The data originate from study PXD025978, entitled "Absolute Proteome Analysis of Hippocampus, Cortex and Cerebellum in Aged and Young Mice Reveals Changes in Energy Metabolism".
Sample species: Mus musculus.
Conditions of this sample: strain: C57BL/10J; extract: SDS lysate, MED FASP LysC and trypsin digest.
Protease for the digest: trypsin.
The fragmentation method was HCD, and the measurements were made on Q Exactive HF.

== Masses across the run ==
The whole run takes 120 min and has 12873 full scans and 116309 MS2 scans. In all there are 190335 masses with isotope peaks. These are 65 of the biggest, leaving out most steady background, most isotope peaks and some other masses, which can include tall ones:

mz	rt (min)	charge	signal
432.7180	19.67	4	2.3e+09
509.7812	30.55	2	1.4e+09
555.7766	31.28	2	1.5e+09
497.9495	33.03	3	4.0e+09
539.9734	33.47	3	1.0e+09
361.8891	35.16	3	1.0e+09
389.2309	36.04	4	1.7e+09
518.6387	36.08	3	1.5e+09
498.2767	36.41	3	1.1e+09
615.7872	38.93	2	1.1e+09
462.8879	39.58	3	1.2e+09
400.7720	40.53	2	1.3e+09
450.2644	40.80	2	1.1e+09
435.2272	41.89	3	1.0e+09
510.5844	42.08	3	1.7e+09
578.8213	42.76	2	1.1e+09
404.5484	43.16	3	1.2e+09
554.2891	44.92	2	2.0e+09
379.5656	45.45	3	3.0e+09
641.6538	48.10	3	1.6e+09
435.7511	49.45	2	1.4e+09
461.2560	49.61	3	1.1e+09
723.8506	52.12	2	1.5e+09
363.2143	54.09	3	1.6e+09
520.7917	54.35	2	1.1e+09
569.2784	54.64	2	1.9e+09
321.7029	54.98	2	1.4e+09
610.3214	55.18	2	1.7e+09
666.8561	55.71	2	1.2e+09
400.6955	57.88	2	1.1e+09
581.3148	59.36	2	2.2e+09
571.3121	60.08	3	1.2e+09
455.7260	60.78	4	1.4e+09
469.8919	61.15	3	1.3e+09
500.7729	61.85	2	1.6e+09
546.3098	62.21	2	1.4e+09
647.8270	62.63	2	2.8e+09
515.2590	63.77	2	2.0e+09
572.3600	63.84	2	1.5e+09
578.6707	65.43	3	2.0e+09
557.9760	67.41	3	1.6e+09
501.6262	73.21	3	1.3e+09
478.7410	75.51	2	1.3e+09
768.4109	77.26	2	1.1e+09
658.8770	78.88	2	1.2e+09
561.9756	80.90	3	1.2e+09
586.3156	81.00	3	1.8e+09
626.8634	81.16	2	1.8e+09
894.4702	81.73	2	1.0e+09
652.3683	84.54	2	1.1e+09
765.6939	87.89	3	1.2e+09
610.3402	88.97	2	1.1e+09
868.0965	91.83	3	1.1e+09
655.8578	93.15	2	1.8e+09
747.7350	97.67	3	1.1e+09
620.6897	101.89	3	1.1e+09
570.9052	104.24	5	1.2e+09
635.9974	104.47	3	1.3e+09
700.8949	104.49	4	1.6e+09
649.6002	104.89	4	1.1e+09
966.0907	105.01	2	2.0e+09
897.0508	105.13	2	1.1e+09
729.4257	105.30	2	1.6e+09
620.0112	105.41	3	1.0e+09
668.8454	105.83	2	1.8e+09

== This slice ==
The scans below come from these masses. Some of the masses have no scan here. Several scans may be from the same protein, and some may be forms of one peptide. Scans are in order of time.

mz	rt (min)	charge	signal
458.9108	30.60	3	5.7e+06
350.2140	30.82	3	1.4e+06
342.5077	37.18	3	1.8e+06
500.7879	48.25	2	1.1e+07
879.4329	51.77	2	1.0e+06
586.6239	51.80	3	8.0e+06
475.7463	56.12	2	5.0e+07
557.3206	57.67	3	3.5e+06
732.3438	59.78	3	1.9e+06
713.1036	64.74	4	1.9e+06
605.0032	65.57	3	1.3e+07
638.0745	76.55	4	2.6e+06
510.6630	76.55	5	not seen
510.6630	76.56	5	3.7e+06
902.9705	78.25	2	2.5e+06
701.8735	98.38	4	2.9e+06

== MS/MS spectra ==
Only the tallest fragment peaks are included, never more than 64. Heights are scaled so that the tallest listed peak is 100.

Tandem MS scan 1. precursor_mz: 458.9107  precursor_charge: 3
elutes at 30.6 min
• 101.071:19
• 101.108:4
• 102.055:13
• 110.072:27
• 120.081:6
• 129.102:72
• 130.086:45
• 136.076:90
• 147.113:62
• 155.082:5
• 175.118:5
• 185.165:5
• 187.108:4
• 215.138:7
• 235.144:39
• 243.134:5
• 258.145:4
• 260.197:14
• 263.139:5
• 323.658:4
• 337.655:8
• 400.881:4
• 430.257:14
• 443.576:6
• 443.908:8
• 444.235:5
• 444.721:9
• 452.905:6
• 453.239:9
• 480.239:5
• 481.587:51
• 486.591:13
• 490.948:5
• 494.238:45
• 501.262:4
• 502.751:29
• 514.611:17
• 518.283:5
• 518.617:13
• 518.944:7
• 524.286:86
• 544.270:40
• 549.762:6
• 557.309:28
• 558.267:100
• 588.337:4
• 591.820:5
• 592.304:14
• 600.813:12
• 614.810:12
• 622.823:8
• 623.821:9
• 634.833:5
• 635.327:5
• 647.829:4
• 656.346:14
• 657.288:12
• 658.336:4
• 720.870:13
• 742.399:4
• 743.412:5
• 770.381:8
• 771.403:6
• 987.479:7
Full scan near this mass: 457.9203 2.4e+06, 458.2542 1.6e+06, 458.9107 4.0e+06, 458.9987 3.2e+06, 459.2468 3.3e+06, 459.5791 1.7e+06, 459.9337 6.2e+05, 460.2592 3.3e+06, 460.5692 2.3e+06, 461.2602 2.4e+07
Hits:
1. RRCEELEAQLK: 99%
From: Coiled-coil domain-containing protein 92 (Ccdc92, Q8VDN4)
Annotated peaks: 558.27 -> b9^2, 129.10 -> y1-H2O, 147.11 -> y1, 494.24 -> b8^2, 130.09 -> y1-NH3, 101.07 -> imm. Q, 260.20 -> y2, 102.06 -> imm. E, 614.81 -> b10^2, 453.24 -> parent-NH3^3, 337.66 -> b5^2, 452.91 -> parent-H2O^3, 588.34 -> y5, 101.11 -> imm. K

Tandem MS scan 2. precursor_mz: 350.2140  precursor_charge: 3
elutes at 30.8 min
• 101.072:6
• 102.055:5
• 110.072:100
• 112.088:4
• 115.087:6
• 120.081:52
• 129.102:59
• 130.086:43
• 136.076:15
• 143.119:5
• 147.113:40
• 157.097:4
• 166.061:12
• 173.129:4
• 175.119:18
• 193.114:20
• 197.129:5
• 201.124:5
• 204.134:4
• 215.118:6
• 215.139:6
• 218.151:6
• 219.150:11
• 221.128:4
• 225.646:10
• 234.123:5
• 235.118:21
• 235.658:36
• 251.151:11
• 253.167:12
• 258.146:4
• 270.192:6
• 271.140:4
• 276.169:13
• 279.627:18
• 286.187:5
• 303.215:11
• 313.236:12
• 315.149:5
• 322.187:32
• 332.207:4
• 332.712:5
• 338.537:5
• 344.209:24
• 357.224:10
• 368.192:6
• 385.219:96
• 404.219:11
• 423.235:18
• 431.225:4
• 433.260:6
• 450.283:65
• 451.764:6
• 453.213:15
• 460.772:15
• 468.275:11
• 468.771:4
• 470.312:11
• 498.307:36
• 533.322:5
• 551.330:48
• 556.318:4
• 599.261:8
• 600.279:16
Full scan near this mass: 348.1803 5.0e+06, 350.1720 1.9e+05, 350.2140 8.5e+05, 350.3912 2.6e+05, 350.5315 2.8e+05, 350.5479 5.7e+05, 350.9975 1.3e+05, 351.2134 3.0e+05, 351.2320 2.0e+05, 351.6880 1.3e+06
Hits:
1. LRDLTFRK: 99%
From: Diacylglycerol kinase iota (Dgki, D3YWQ0)
Annotated peaks: 385.22 -> b3, 450.28 -> y3, 129.10 -> y1-H2O, 120.08 -> imm. F, 551.33 -> y4, 130.09 -> y1-NH3, 147.11 -> y1, 498.31 -> b4, 344.21 -> parent-H2O^3, 193.11 -> b3^2, 276.17 -> y4^2, 253.17 -> b2-NH3, 468.28 -> y7^2, 303.22 -> y2, 470.31 -> a4, 357.22 -> a3, 225.65 -> y3^2, 433.26 -> y3-NH3, 368.19 -> b3-NH3, 270.19 -> b2, 451.76 -> b7^2, 215.14 -> int. LT, 286.19 -> y2-NH3, 332.71 -> y5^2, 533.32 -> y4-H2O, 197.13 -> int. LT-H2O, 112.09 -> imm. R-NH3

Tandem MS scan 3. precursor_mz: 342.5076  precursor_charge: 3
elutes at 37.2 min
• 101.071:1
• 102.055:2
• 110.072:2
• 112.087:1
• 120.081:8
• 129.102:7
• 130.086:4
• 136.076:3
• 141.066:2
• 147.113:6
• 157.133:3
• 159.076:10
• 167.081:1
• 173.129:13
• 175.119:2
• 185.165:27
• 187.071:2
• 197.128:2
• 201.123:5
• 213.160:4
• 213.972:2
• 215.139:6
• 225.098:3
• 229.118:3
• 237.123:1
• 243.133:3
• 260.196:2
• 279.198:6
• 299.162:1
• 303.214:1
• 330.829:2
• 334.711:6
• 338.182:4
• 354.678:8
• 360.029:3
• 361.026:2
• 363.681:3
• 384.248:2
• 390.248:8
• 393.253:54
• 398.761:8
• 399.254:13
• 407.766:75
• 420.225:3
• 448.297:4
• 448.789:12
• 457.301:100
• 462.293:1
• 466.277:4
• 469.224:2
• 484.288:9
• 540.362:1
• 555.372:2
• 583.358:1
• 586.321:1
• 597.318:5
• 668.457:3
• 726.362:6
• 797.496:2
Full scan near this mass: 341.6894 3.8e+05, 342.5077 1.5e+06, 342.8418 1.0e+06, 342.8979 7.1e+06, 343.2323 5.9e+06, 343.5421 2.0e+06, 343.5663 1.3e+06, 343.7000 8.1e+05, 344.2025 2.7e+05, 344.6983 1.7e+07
Hits:
1. DALEMYRK: 90%
From: Diacylglycerol kinase iota (Dgki, D3YWQ0)
Annotated peaks: 159.08 -> a2, 354.68 -> y5-H2O^2, 129.10 -> y1-H2O, 726.36 -> y5, 147.11 -> y1, 597.32 -> y4, 130.09 -> y1-NH3, 466.28 -> y3, 136.08 -> imm. Y, 363.68 -> y5^2, 420.23 -> y6^2, 102.06 -> imm. E, 187.07 -> b2, 303.21 -> y2, 299.16 -> y4^2, 112.09 -> imm. R-NH3

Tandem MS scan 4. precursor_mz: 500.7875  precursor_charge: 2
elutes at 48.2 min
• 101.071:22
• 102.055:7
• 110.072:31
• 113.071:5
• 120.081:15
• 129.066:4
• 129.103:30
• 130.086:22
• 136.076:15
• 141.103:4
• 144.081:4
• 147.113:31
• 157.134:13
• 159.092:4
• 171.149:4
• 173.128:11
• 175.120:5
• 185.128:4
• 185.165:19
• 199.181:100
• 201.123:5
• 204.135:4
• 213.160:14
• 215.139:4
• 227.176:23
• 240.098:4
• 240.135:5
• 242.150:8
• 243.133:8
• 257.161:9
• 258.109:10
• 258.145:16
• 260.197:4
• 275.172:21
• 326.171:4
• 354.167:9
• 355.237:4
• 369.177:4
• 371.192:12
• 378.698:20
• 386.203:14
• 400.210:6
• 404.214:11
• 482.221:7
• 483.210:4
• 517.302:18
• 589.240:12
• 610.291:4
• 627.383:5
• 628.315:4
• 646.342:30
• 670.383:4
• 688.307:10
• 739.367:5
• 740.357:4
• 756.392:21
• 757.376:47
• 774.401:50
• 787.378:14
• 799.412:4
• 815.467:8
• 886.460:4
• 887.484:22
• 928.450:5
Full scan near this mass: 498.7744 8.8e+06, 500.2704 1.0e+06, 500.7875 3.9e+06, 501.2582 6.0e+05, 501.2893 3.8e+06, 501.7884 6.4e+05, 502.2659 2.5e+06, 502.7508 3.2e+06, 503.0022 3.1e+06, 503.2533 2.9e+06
Hits:
1. LLQELEQK: 99%
From: Coiled-coil domain-containing protein 92 (Ccdc92, Q8VDN4)
Annotated peaks: 199.18 -> a2, 774.40 -> y6, 757.38 -> y6-NH3, 147.11 -> y1, 129.10 -> y1-H2O, 646.34 -> y5, 227.18 -> b2, 887.48 -> y7, 130.09 -> y1-NH3, 101.07 -> imm. Q, 275.17 -> y2, 756.39 -> y6-H2O, 378.70 -> y6-H2O^2, 517.30 -> y4, 258.15 -> y2-NH3, 386.20 -> y3-H2O, 371.19 -> int. LQE, 404.21 -> y3, 258.11 -> int. QE, 257.16 -> y2-H2O, 242.15 -> int. LQ, 243.13 -> int. EL, 102.06 -> imm. E, 355.24 -> b3, 240.10 -> int. QE-H2O, 215.14 -> int. EL-CO

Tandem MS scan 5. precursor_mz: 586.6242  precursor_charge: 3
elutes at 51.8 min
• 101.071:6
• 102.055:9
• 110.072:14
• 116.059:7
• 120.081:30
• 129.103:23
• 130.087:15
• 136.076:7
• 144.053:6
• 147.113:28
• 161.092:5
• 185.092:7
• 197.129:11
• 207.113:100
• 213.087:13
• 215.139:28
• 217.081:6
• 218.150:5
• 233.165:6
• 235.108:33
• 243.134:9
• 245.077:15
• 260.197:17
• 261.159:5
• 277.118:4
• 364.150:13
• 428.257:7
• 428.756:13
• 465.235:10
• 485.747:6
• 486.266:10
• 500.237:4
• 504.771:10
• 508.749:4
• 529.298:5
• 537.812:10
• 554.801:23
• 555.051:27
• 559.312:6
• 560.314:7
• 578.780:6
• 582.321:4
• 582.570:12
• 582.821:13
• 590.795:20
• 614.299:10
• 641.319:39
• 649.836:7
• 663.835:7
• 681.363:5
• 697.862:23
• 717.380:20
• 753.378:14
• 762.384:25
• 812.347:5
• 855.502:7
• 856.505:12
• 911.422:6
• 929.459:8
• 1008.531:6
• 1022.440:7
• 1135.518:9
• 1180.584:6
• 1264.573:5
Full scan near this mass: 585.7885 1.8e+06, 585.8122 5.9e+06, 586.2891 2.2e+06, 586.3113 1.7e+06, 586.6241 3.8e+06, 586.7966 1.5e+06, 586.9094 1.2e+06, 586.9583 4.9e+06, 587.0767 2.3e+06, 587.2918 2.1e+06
Hits:
1. SFELTGDSSSRTTELK: 90%
From: Coiled-coil domain-containing protein 92 (Ccdc92, Q8VDN4)
Annotated peaks: 207.11 -> a2, 641.32 -> y12^2, 235.11 -> b2, 120.08 -> imm. F, 215.14 -> int. LT, 147.11 -> y1, 762.38 -> y14^2, 697.86 -> y13^2, 129.10 -> y1-H2O, 590.80 -> y11^2, 260.20 -> y2, 130.09 -> y1-NH3, 753.38 -> y14-H2O^2, 364.15 -> b3, 197.13 -> int. LT-H2O, 504.77 -> y9^2, 243.13 -> int. EL, 102.06 -> imm. E, 1180.58 -> y11, 1008.53 -> y9, 277.12 -> int. FE

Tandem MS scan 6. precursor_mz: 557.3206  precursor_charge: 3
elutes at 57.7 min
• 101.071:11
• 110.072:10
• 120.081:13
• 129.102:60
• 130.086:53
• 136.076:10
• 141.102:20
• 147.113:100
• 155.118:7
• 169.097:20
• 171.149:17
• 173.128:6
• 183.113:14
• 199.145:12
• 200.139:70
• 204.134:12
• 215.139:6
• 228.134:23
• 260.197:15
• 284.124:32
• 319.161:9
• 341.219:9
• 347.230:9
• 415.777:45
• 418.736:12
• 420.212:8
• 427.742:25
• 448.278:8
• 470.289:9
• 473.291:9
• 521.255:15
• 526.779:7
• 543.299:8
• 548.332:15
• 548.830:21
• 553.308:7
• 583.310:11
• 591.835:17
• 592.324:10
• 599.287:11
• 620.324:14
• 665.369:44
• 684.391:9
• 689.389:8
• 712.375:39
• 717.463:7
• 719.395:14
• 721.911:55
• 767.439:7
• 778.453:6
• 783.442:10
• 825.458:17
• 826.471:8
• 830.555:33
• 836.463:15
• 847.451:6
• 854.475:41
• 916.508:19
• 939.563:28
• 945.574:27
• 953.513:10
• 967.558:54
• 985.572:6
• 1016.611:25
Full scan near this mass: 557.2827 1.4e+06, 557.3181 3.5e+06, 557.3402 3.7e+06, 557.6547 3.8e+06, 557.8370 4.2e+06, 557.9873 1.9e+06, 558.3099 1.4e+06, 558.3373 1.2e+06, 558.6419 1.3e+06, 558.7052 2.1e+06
Hits:
1. NLLFLQREHASTLK: 99%
From: Coiled-coil domain-containing protein 92 (Ccdc92, Q8VDN4)
Annotated peaks: 147.11 -> y1, 200.14 -> a2, 129.10 -> y1-H2O, 721.91 -> y12^2, 130.09 -> y1-NH3, 665.37 -> y11^2, 228.13 -> b2, 591.84 -> y10^2, 260.20 -> y2, 120.08 -> imm. F, 101.07 -> imm. Q, 110.07 -> imm. H, 341.22 -> b3, 448.28 -> y4, 526.78 -> y9-NH3^2, 778.45 -> y13^2

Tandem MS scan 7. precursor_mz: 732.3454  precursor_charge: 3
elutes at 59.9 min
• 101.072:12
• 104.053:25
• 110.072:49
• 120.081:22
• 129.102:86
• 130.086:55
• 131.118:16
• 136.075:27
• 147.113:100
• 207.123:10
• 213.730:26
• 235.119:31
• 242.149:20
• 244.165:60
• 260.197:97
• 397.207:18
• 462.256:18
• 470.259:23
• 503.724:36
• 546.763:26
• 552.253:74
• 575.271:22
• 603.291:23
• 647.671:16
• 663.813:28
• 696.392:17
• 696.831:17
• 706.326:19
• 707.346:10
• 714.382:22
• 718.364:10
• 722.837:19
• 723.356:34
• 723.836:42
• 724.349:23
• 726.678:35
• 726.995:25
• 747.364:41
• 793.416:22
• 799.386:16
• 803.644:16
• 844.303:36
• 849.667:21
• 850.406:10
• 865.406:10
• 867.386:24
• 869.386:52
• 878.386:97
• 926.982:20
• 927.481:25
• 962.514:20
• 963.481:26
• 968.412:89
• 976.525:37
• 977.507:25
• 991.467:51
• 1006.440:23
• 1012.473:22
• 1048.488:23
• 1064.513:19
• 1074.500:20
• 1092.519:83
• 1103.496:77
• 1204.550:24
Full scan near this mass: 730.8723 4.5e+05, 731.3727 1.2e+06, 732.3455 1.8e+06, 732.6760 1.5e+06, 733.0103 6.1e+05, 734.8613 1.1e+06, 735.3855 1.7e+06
Hits:
1. RMLSDSGMITPHYEDSDLK: 99%
From: Diacylglycerol kinase iota (Dgki, D3YWQ0)
Annotated peaks: 147.11 -> y1, 260.20 -> y2, 878.39 -> b8, 968.41 -> b17^2, 129.10 -> y1-H2O, 1092.52 -> b10, 1103.50 -> y9, 552.25 -> y9^2, 130.09 -> y1-NH3, 869.39 -> y7, 991.47 -> b9, 110.07 -> imm. H, 503.72 -> y8^2, 235.12 -> int. PH, 663.81 -> b12^2, 136.08 -> imm. Y, 546.76 -> b10^2, 104.05 -> imm. M, 1204.55 -> y10, 867.39 -> b15^2, 603.29 -> b5, 1006.44 -> y8, 470.26 -> b4-H2O, 1074.50 -> b10-H2O, 706.33 -> y6, 462.26 -> y4, 207.12 -> int. PH-CO

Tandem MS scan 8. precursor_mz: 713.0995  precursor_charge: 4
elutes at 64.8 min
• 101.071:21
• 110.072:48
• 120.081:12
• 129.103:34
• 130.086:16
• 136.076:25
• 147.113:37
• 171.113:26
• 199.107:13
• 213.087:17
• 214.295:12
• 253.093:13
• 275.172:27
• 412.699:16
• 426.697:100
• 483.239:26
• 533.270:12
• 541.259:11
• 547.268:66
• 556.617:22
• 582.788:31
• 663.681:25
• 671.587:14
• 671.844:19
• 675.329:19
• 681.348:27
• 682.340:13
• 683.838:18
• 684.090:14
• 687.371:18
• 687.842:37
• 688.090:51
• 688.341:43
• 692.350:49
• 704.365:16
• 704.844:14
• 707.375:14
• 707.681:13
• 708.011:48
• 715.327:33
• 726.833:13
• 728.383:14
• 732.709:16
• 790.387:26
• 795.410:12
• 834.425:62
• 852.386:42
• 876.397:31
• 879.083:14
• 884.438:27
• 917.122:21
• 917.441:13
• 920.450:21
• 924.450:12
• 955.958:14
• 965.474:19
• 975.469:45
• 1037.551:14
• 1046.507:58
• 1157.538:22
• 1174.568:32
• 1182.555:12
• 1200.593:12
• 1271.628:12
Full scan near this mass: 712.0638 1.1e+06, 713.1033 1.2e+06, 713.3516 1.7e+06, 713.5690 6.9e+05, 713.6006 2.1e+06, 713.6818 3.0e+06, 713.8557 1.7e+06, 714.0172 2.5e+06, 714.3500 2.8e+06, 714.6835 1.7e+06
Hits:
1. TPQERAQQAGDPDLAAYLESRQNYK: 99%
From: Diacylglycerol kinase iota (Dgki, D3YWQ0)
Annotated peaks: 834.43 -> y14^2, 688.09 -> y24^4 iso1, 688.34 -> y24^4 iso2, 147.11 -> y1, 687.84 -> y24^4, 129.10 -> y1-H2O, 884.44 -> y23^3, 171.11 -> a2, 136.08 -> imm. Y, 556.62 -> y14^3, 101.07 -> imm. Q, 920.45 -> y16^2, 671.84 -> y11^2, 130.09 -> y1-NH3, 1037.55 -> y8, 955.96 -> y17^2, 728.38 -> y12^2, 199.11 -> b2, 1200.59 -> y9, 1271.63 -> y10, 924.45 -> y7, 795.41 -> y6, 1182.56 -> b11

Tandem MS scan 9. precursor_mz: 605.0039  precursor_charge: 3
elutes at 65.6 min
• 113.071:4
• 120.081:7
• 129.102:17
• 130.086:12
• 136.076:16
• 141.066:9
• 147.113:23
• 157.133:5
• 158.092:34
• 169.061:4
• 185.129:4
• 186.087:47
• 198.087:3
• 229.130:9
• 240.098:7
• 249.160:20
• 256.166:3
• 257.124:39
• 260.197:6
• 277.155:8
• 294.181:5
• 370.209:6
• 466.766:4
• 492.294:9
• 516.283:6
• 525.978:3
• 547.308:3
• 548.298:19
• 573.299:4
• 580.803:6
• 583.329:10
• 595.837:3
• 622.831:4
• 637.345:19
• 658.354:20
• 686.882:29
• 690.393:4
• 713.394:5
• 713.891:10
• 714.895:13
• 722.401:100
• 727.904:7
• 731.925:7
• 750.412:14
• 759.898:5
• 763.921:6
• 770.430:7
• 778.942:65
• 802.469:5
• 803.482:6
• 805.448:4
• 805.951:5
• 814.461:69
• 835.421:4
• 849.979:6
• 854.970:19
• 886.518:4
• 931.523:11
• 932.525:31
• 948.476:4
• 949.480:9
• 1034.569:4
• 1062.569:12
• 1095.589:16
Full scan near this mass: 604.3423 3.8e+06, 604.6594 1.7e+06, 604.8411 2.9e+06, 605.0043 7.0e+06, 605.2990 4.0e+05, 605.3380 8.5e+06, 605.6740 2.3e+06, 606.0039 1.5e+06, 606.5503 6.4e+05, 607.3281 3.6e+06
Hits:
1. NAAIAVLENTVREREK: 99%
From: Coiled-coil domain-containing protein 92 (Ccdc92, Q8VDN4)
Annotated peaks: 722.40 -> y12^2, 814.46 -> y14^2, 778.94 -> y13^2, 186.09 -> b2, 257.12 -> b3, 158.09 -> a2, 686.88 -> y11^2, 147.11 -> y1, 637.35 -> y10^2, 129.10 -> y1-H2O, 130.09 -> y1-NH3, 713.89 -> y12-NH3^2, 229.13 -> a3, 240.10 -> b3-NH3, 770.43 -> y13-NH3^2, 370.21 -> b4, 580.80 -> y9^2, 516.28 -> y8^2, 849.98 -> y15^2, 805.95 -> y14-NH3^2, 157.13 -> int. AI-CO, 713.39 -> y12-H2O^2, 185.13 -> int. AI, 169.06 -> b2-NH3, 805.45 -> y14-H2O^2, 256.17 -> int. AAI

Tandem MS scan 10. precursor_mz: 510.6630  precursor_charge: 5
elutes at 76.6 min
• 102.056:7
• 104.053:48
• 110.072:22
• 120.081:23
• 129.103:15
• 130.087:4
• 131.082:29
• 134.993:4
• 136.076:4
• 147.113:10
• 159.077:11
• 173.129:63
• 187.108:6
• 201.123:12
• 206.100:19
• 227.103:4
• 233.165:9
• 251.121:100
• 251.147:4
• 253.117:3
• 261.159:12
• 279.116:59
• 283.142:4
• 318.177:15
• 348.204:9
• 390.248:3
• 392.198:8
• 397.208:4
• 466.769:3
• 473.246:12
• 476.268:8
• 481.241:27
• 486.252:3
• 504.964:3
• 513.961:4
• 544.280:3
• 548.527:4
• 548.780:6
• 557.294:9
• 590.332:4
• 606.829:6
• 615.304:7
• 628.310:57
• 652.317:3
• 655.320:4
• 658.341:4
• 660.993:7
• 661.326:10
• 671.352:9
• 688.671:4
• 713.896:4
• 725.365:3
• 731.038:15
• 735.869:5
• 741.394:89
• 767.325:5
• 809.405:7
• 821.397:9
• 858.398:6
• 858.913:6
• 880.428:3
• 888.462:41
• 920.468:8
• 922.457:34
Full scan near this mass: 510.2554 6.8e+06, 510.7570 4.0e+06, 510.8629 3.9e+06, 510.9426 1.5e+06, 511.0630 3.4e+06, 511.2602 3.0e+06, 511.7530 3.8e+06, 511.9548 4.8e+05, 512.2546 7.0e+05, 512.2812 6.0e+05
Hits:
1. SLSAPLHPEFEEVYRFGAESRK: 99%
From: Coiled-coil domain-containing protein 92 (Ccdc92, Q8VDN4)
Annotated peaks: 173.13 -> a2, 922.46 -> y15^2, 120.08 -> imm. F, 110.07 -> imm. H, 129.10 -> y1-H2O, 731.04 -> y18^3, 201.12 -> b2, 147.11 -> y1, 661.33 -> y16^3 iso1, 348.20 -> int. PLH, 671.35 -> y11^2, 557.29 -> y9^2, 615.30 -> y15^3, 809.41 -> y13^2, 660.99 -> y16^3, 102.06 -> imm. E, 548.78 -> y9-NH3^2, 606.83 -> y10^2, 735.87 -> y12^2, 130.09 -> y1-NH3, 136.08 -> imm. Y, 251.15 -> y4-H2O^2, 590.33 -> y5, 390.25 -> y3
Likely co-fragmented peptide: MFIFYGNK (2+), giving 261.16 -> y2, 279.12 -> b2, 318.18 -> y3, 392.20 -> b3, 481.24 -> y4, 628.31 -> y5, 741.39 -> y6, 888.46 -> y7

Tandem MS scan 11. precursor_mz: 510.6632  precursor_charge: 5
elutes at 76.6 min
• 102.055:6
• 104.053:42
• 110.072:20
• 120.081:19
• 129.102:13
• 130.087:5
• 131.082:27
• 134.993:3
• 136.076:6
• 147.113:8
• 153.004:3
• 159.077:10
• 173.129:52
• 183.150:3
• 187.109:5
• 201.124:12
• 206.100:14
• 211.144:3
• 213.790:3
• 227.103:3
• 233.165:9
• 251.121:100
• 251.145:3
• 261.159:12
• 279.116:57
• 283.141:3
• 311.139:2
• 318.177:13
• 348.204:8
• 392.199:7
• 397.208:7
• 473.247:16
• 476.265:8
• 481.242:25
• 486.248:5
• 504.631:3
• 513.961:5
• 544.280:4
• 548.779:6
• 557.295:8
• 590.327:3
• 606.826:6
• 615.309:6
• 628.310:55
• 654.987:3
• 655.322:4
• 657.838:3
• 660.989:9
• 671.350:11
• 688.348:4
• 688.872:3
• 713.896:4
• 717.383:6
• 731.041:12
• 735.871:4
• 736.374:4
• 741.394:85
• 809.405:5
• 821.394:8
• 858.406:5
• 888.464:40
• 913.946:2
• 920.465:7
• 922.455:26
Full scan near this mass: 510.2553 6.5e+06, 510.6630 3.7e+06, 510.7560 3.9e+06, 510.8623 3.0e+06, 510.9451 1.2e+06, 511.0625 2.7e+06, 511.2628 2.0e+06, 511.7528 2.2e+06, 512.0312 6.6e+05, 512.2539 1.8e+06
The same precursor as scan 10 and at about the same time. Recurring here: scan 10's y10^2, y11^2, y12^2, y13^2, y15^2, y15^3, y16^3 and y18^3.
Hits:
1. SLSAPLHPEFEEVYRFGAESRK: 99%
From: Coiled-coil domain-containing protein 92 (Ccdc92, Q8VDN4)
Annotated peaks: 173.13 -> a2, 922.46 -> y15^2, 110.07 -> imm. H, 120.08 -> imm. F, 129.10 -> y1-H2O, 731.04 -> y18^3, 201.12 -> b2, 671.35 -> y11^2, 660.99 -> y16^3, 557.30 -> y9^2, 348.20 -> int. PLH, 147.11 -> y1, 606.83 -> y10^2, 615.31 -> y15^3, 102.06 -> imm. E, 548.78 -> y9-NH3^2, 136.08 -> imm. Y, 809.41 -> y13^2, 130.09 -> y1-NH3, 736.37 -> y12^2 iso1, 735.87 -> y12^2, 251.15 -> y4-H2O^2, 590.33 -> y5, 913.95 -> y15-NH3^2
Likely co-fragmented peptide: MFIFYGNK (2+), giving 279.12 -> b2, 318.18 -> y3, 392.20 -> b3, 481.24 -> y4, 628.31 -> y5, 741.39 -> y6, 888.46 -> y7

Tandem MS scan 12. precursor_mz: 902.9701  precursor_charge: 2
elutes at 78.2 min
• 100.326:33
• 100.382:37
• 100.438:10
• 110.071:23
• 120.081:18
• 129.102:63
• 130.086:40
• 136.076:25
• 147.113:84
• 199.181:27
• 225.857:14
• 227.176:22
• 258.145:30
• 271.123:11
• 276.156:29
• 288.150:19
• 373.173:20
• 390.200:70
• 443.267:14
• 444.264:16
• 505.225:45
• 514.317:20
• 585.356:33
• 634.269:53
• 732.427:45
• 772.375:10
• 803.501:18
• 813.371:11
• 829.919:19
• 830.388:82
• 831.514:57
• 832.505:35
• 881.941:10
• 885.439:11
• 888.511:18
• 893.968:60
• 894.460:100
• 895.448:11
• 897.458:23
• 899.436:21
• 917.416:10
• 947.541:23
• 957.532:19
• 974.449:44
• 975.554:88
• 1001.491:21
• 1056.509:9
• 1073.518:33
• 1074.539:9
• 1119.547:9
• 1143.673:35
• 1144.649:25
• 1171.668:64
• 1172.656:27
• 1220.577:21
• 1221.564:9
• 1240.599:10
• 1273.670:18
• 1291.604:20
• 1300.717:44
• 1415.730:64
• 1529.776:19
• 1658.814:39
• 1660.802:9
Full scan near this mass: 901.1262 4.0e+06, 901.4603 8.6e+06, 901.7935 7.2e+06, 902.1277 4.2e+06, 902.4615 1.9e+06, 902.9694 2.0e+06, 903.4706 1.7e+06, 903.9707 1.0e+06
Hits:
1. MRIIAFVGSPVEDNEK: 99%
From: 26S proteasome non-ATPase regulatory subunit 4 (Psmd4, O35226)
Annotated peaks: 894.46 -> parent-NH3^2, 975.55 -> b9, 147.11 -> y1, 830.39 -> y7, 390.20 -> y3, 1415.73 -> b13, 1171.67 -> b11, 129.10 -> y1-H2O, 893.97 -> parent-H2O^2, 634.27 -> y5, 505.23 -> y4, 732.43 -> b6, 1300.72 -> b12, 974.45 -> y9, 130.09 -> y1-NH3, 1658.81 -> b15, 1143.67 -> a11, 1073.52 -> y10, 585.36 -> b5, 258.15 -> y2-H2O, 276.16 -> y2, 199.18 -> int. II-CO, 227.18 -> int. II, 1220.58 -> y11, 373.17 -> y3-NH3, 1291.60 -> y12, 514.32 -> b4, 288.15 -> b2, 829.92 -> b15^2, 1529.78 -> b14, 957.53 -> b9-H2O, 888.51 -> b8, 120.08 -> imm. F, 271.12 -> b2-NH3, 813.37 -> y7-NH3, 917.42 -> y8

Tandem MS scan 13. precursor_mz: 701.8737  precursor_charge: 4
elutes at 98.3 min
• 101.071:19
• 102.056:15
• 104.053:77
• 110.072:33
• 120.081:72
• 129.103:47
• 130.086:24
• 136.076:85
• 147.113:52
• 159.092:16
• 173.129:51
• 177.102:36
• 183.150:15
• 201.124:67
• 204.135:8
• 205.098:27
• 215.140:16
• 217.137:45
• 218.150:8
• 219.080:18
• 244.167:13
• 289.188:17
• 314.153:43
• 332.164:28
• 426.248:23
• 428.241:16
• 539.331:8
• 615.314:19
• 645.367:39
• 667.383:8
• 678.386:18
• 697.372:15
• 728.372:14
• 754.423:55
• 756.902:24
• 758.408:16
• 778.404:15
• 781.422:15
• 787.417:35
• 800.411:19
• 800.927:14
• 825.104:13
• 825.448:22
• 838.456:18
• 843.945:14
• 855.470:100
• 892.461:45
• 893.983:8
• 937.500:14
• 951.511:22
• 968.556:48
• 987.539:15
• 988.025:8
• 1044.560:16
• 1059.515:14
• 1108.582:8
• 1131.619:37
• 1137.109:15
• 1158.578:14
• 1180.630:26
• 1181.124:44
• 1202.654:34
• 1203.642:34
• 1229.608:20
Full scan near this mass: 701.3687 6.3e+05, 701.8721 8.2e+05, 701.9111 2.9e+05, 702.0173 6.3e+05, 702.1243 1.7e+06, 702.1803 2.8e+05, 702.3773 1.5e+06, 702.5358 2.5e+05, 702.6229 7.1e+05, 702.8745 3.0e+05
Hits:
1. LSMLSGELEQRASTVAYLTSQLHAAK: 99%
From: Coiled-coil domain-containing protein 92 (Ccdc92, Q8VDN4)
Annotated peaks: 855.47 -> y8, 136.08 -> imm. Y, 104.05 -> imm. M, 201.12 -> b2, 754.42 -> y7, 147.11 -> y1, 173.13 -> a2, 968.56 -> y9, 129.10 -> y1-H2O, 1181.12 -> b22-H2O^2, 314.15 -> b3-H2O, 1131.62 -> y10, 787.42 -> y22^3, 1202.65 -> y11, 110.07 -> imm. H, 332.16 -> b3, 1180.63 -> y22^2, 130.09 -> y1-NH3, 426.25 -> y4, 101.07 -> imm. Q, 219.08 -> int. SM, 838.46 -> y8-NH3, 289.19 -> y3, 215.14 -> int. LT, 428.24 -> y8^2, 758.41 -> y21^3, 1137.11 -> y21^2, 987.54 -> y18^2, 102.06 -> imm. E, 697.37 -> parent-H2O^4, 825.10 -> y23^3, 218.15 -> y2, 539.33 -> y5, 1108.58 -> y20^2, 667.38 -> y6

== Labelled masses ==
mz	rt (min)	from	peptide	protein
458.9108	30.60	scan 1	RRCEELEAQLK	Ccdc92
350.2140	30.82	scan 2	LRDLTFRK	Dgki
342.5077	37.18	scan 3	DALEMYRK	Dgki
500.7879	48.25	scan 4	LLQELEQK	Ccdc92
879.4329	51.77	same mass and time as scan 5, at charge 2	SFELTGDSSSRTTELK	Ccdc92
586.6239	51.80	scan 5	SFELTGDSSSRTTELK	Ccdc92
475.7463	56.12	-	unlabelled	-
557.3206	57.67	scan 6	NLLFLQREHASTLK	Ccdc92
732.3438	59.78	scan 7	RMLSDSGMITPHYEDSDLK	Dgki
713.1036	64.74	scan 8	TPQERAQQAGDPDLAAYLESRQNYK	Dgki
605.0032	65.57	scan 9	NAAIAVLENTVREREK	Ccdc92
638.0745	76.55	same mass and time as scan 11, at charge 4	SLSAPLHPEFEEVYRFGAESRK	Ccdc92
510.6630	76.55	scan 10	SLSAPLHPEFEEVYRFGAESRK	Ccdc92
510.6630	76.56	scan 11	SLSAPLHPEFEEVYRFGAESRK	Ccdc92
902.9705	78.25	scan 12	MRIIAFVGSPVEDNEK	Psmd4
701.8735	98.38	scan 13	LSMLSGELEQRASTVAYLTSQLHAAK	Ccdc92

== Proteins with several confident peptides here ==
- Scans 1, 4, 5, 6, 9, 10, 11 and 13: 7 peptides of Coiled-coil domain-containing protein 92 (Ccdc92, Q8VDN4). These scans cover residues 16-29, 53-79, 88-111, 124-149 and 192-213 of its 314 residues.
- Scans 2, 3, 7 and 8: 4 peptides of Diacylglycerol kinase iota (Dgki, D3YWQ0). These scans cover residues 117-124, 411-418, 878-896 and 1015-1039 of its 1050 residues.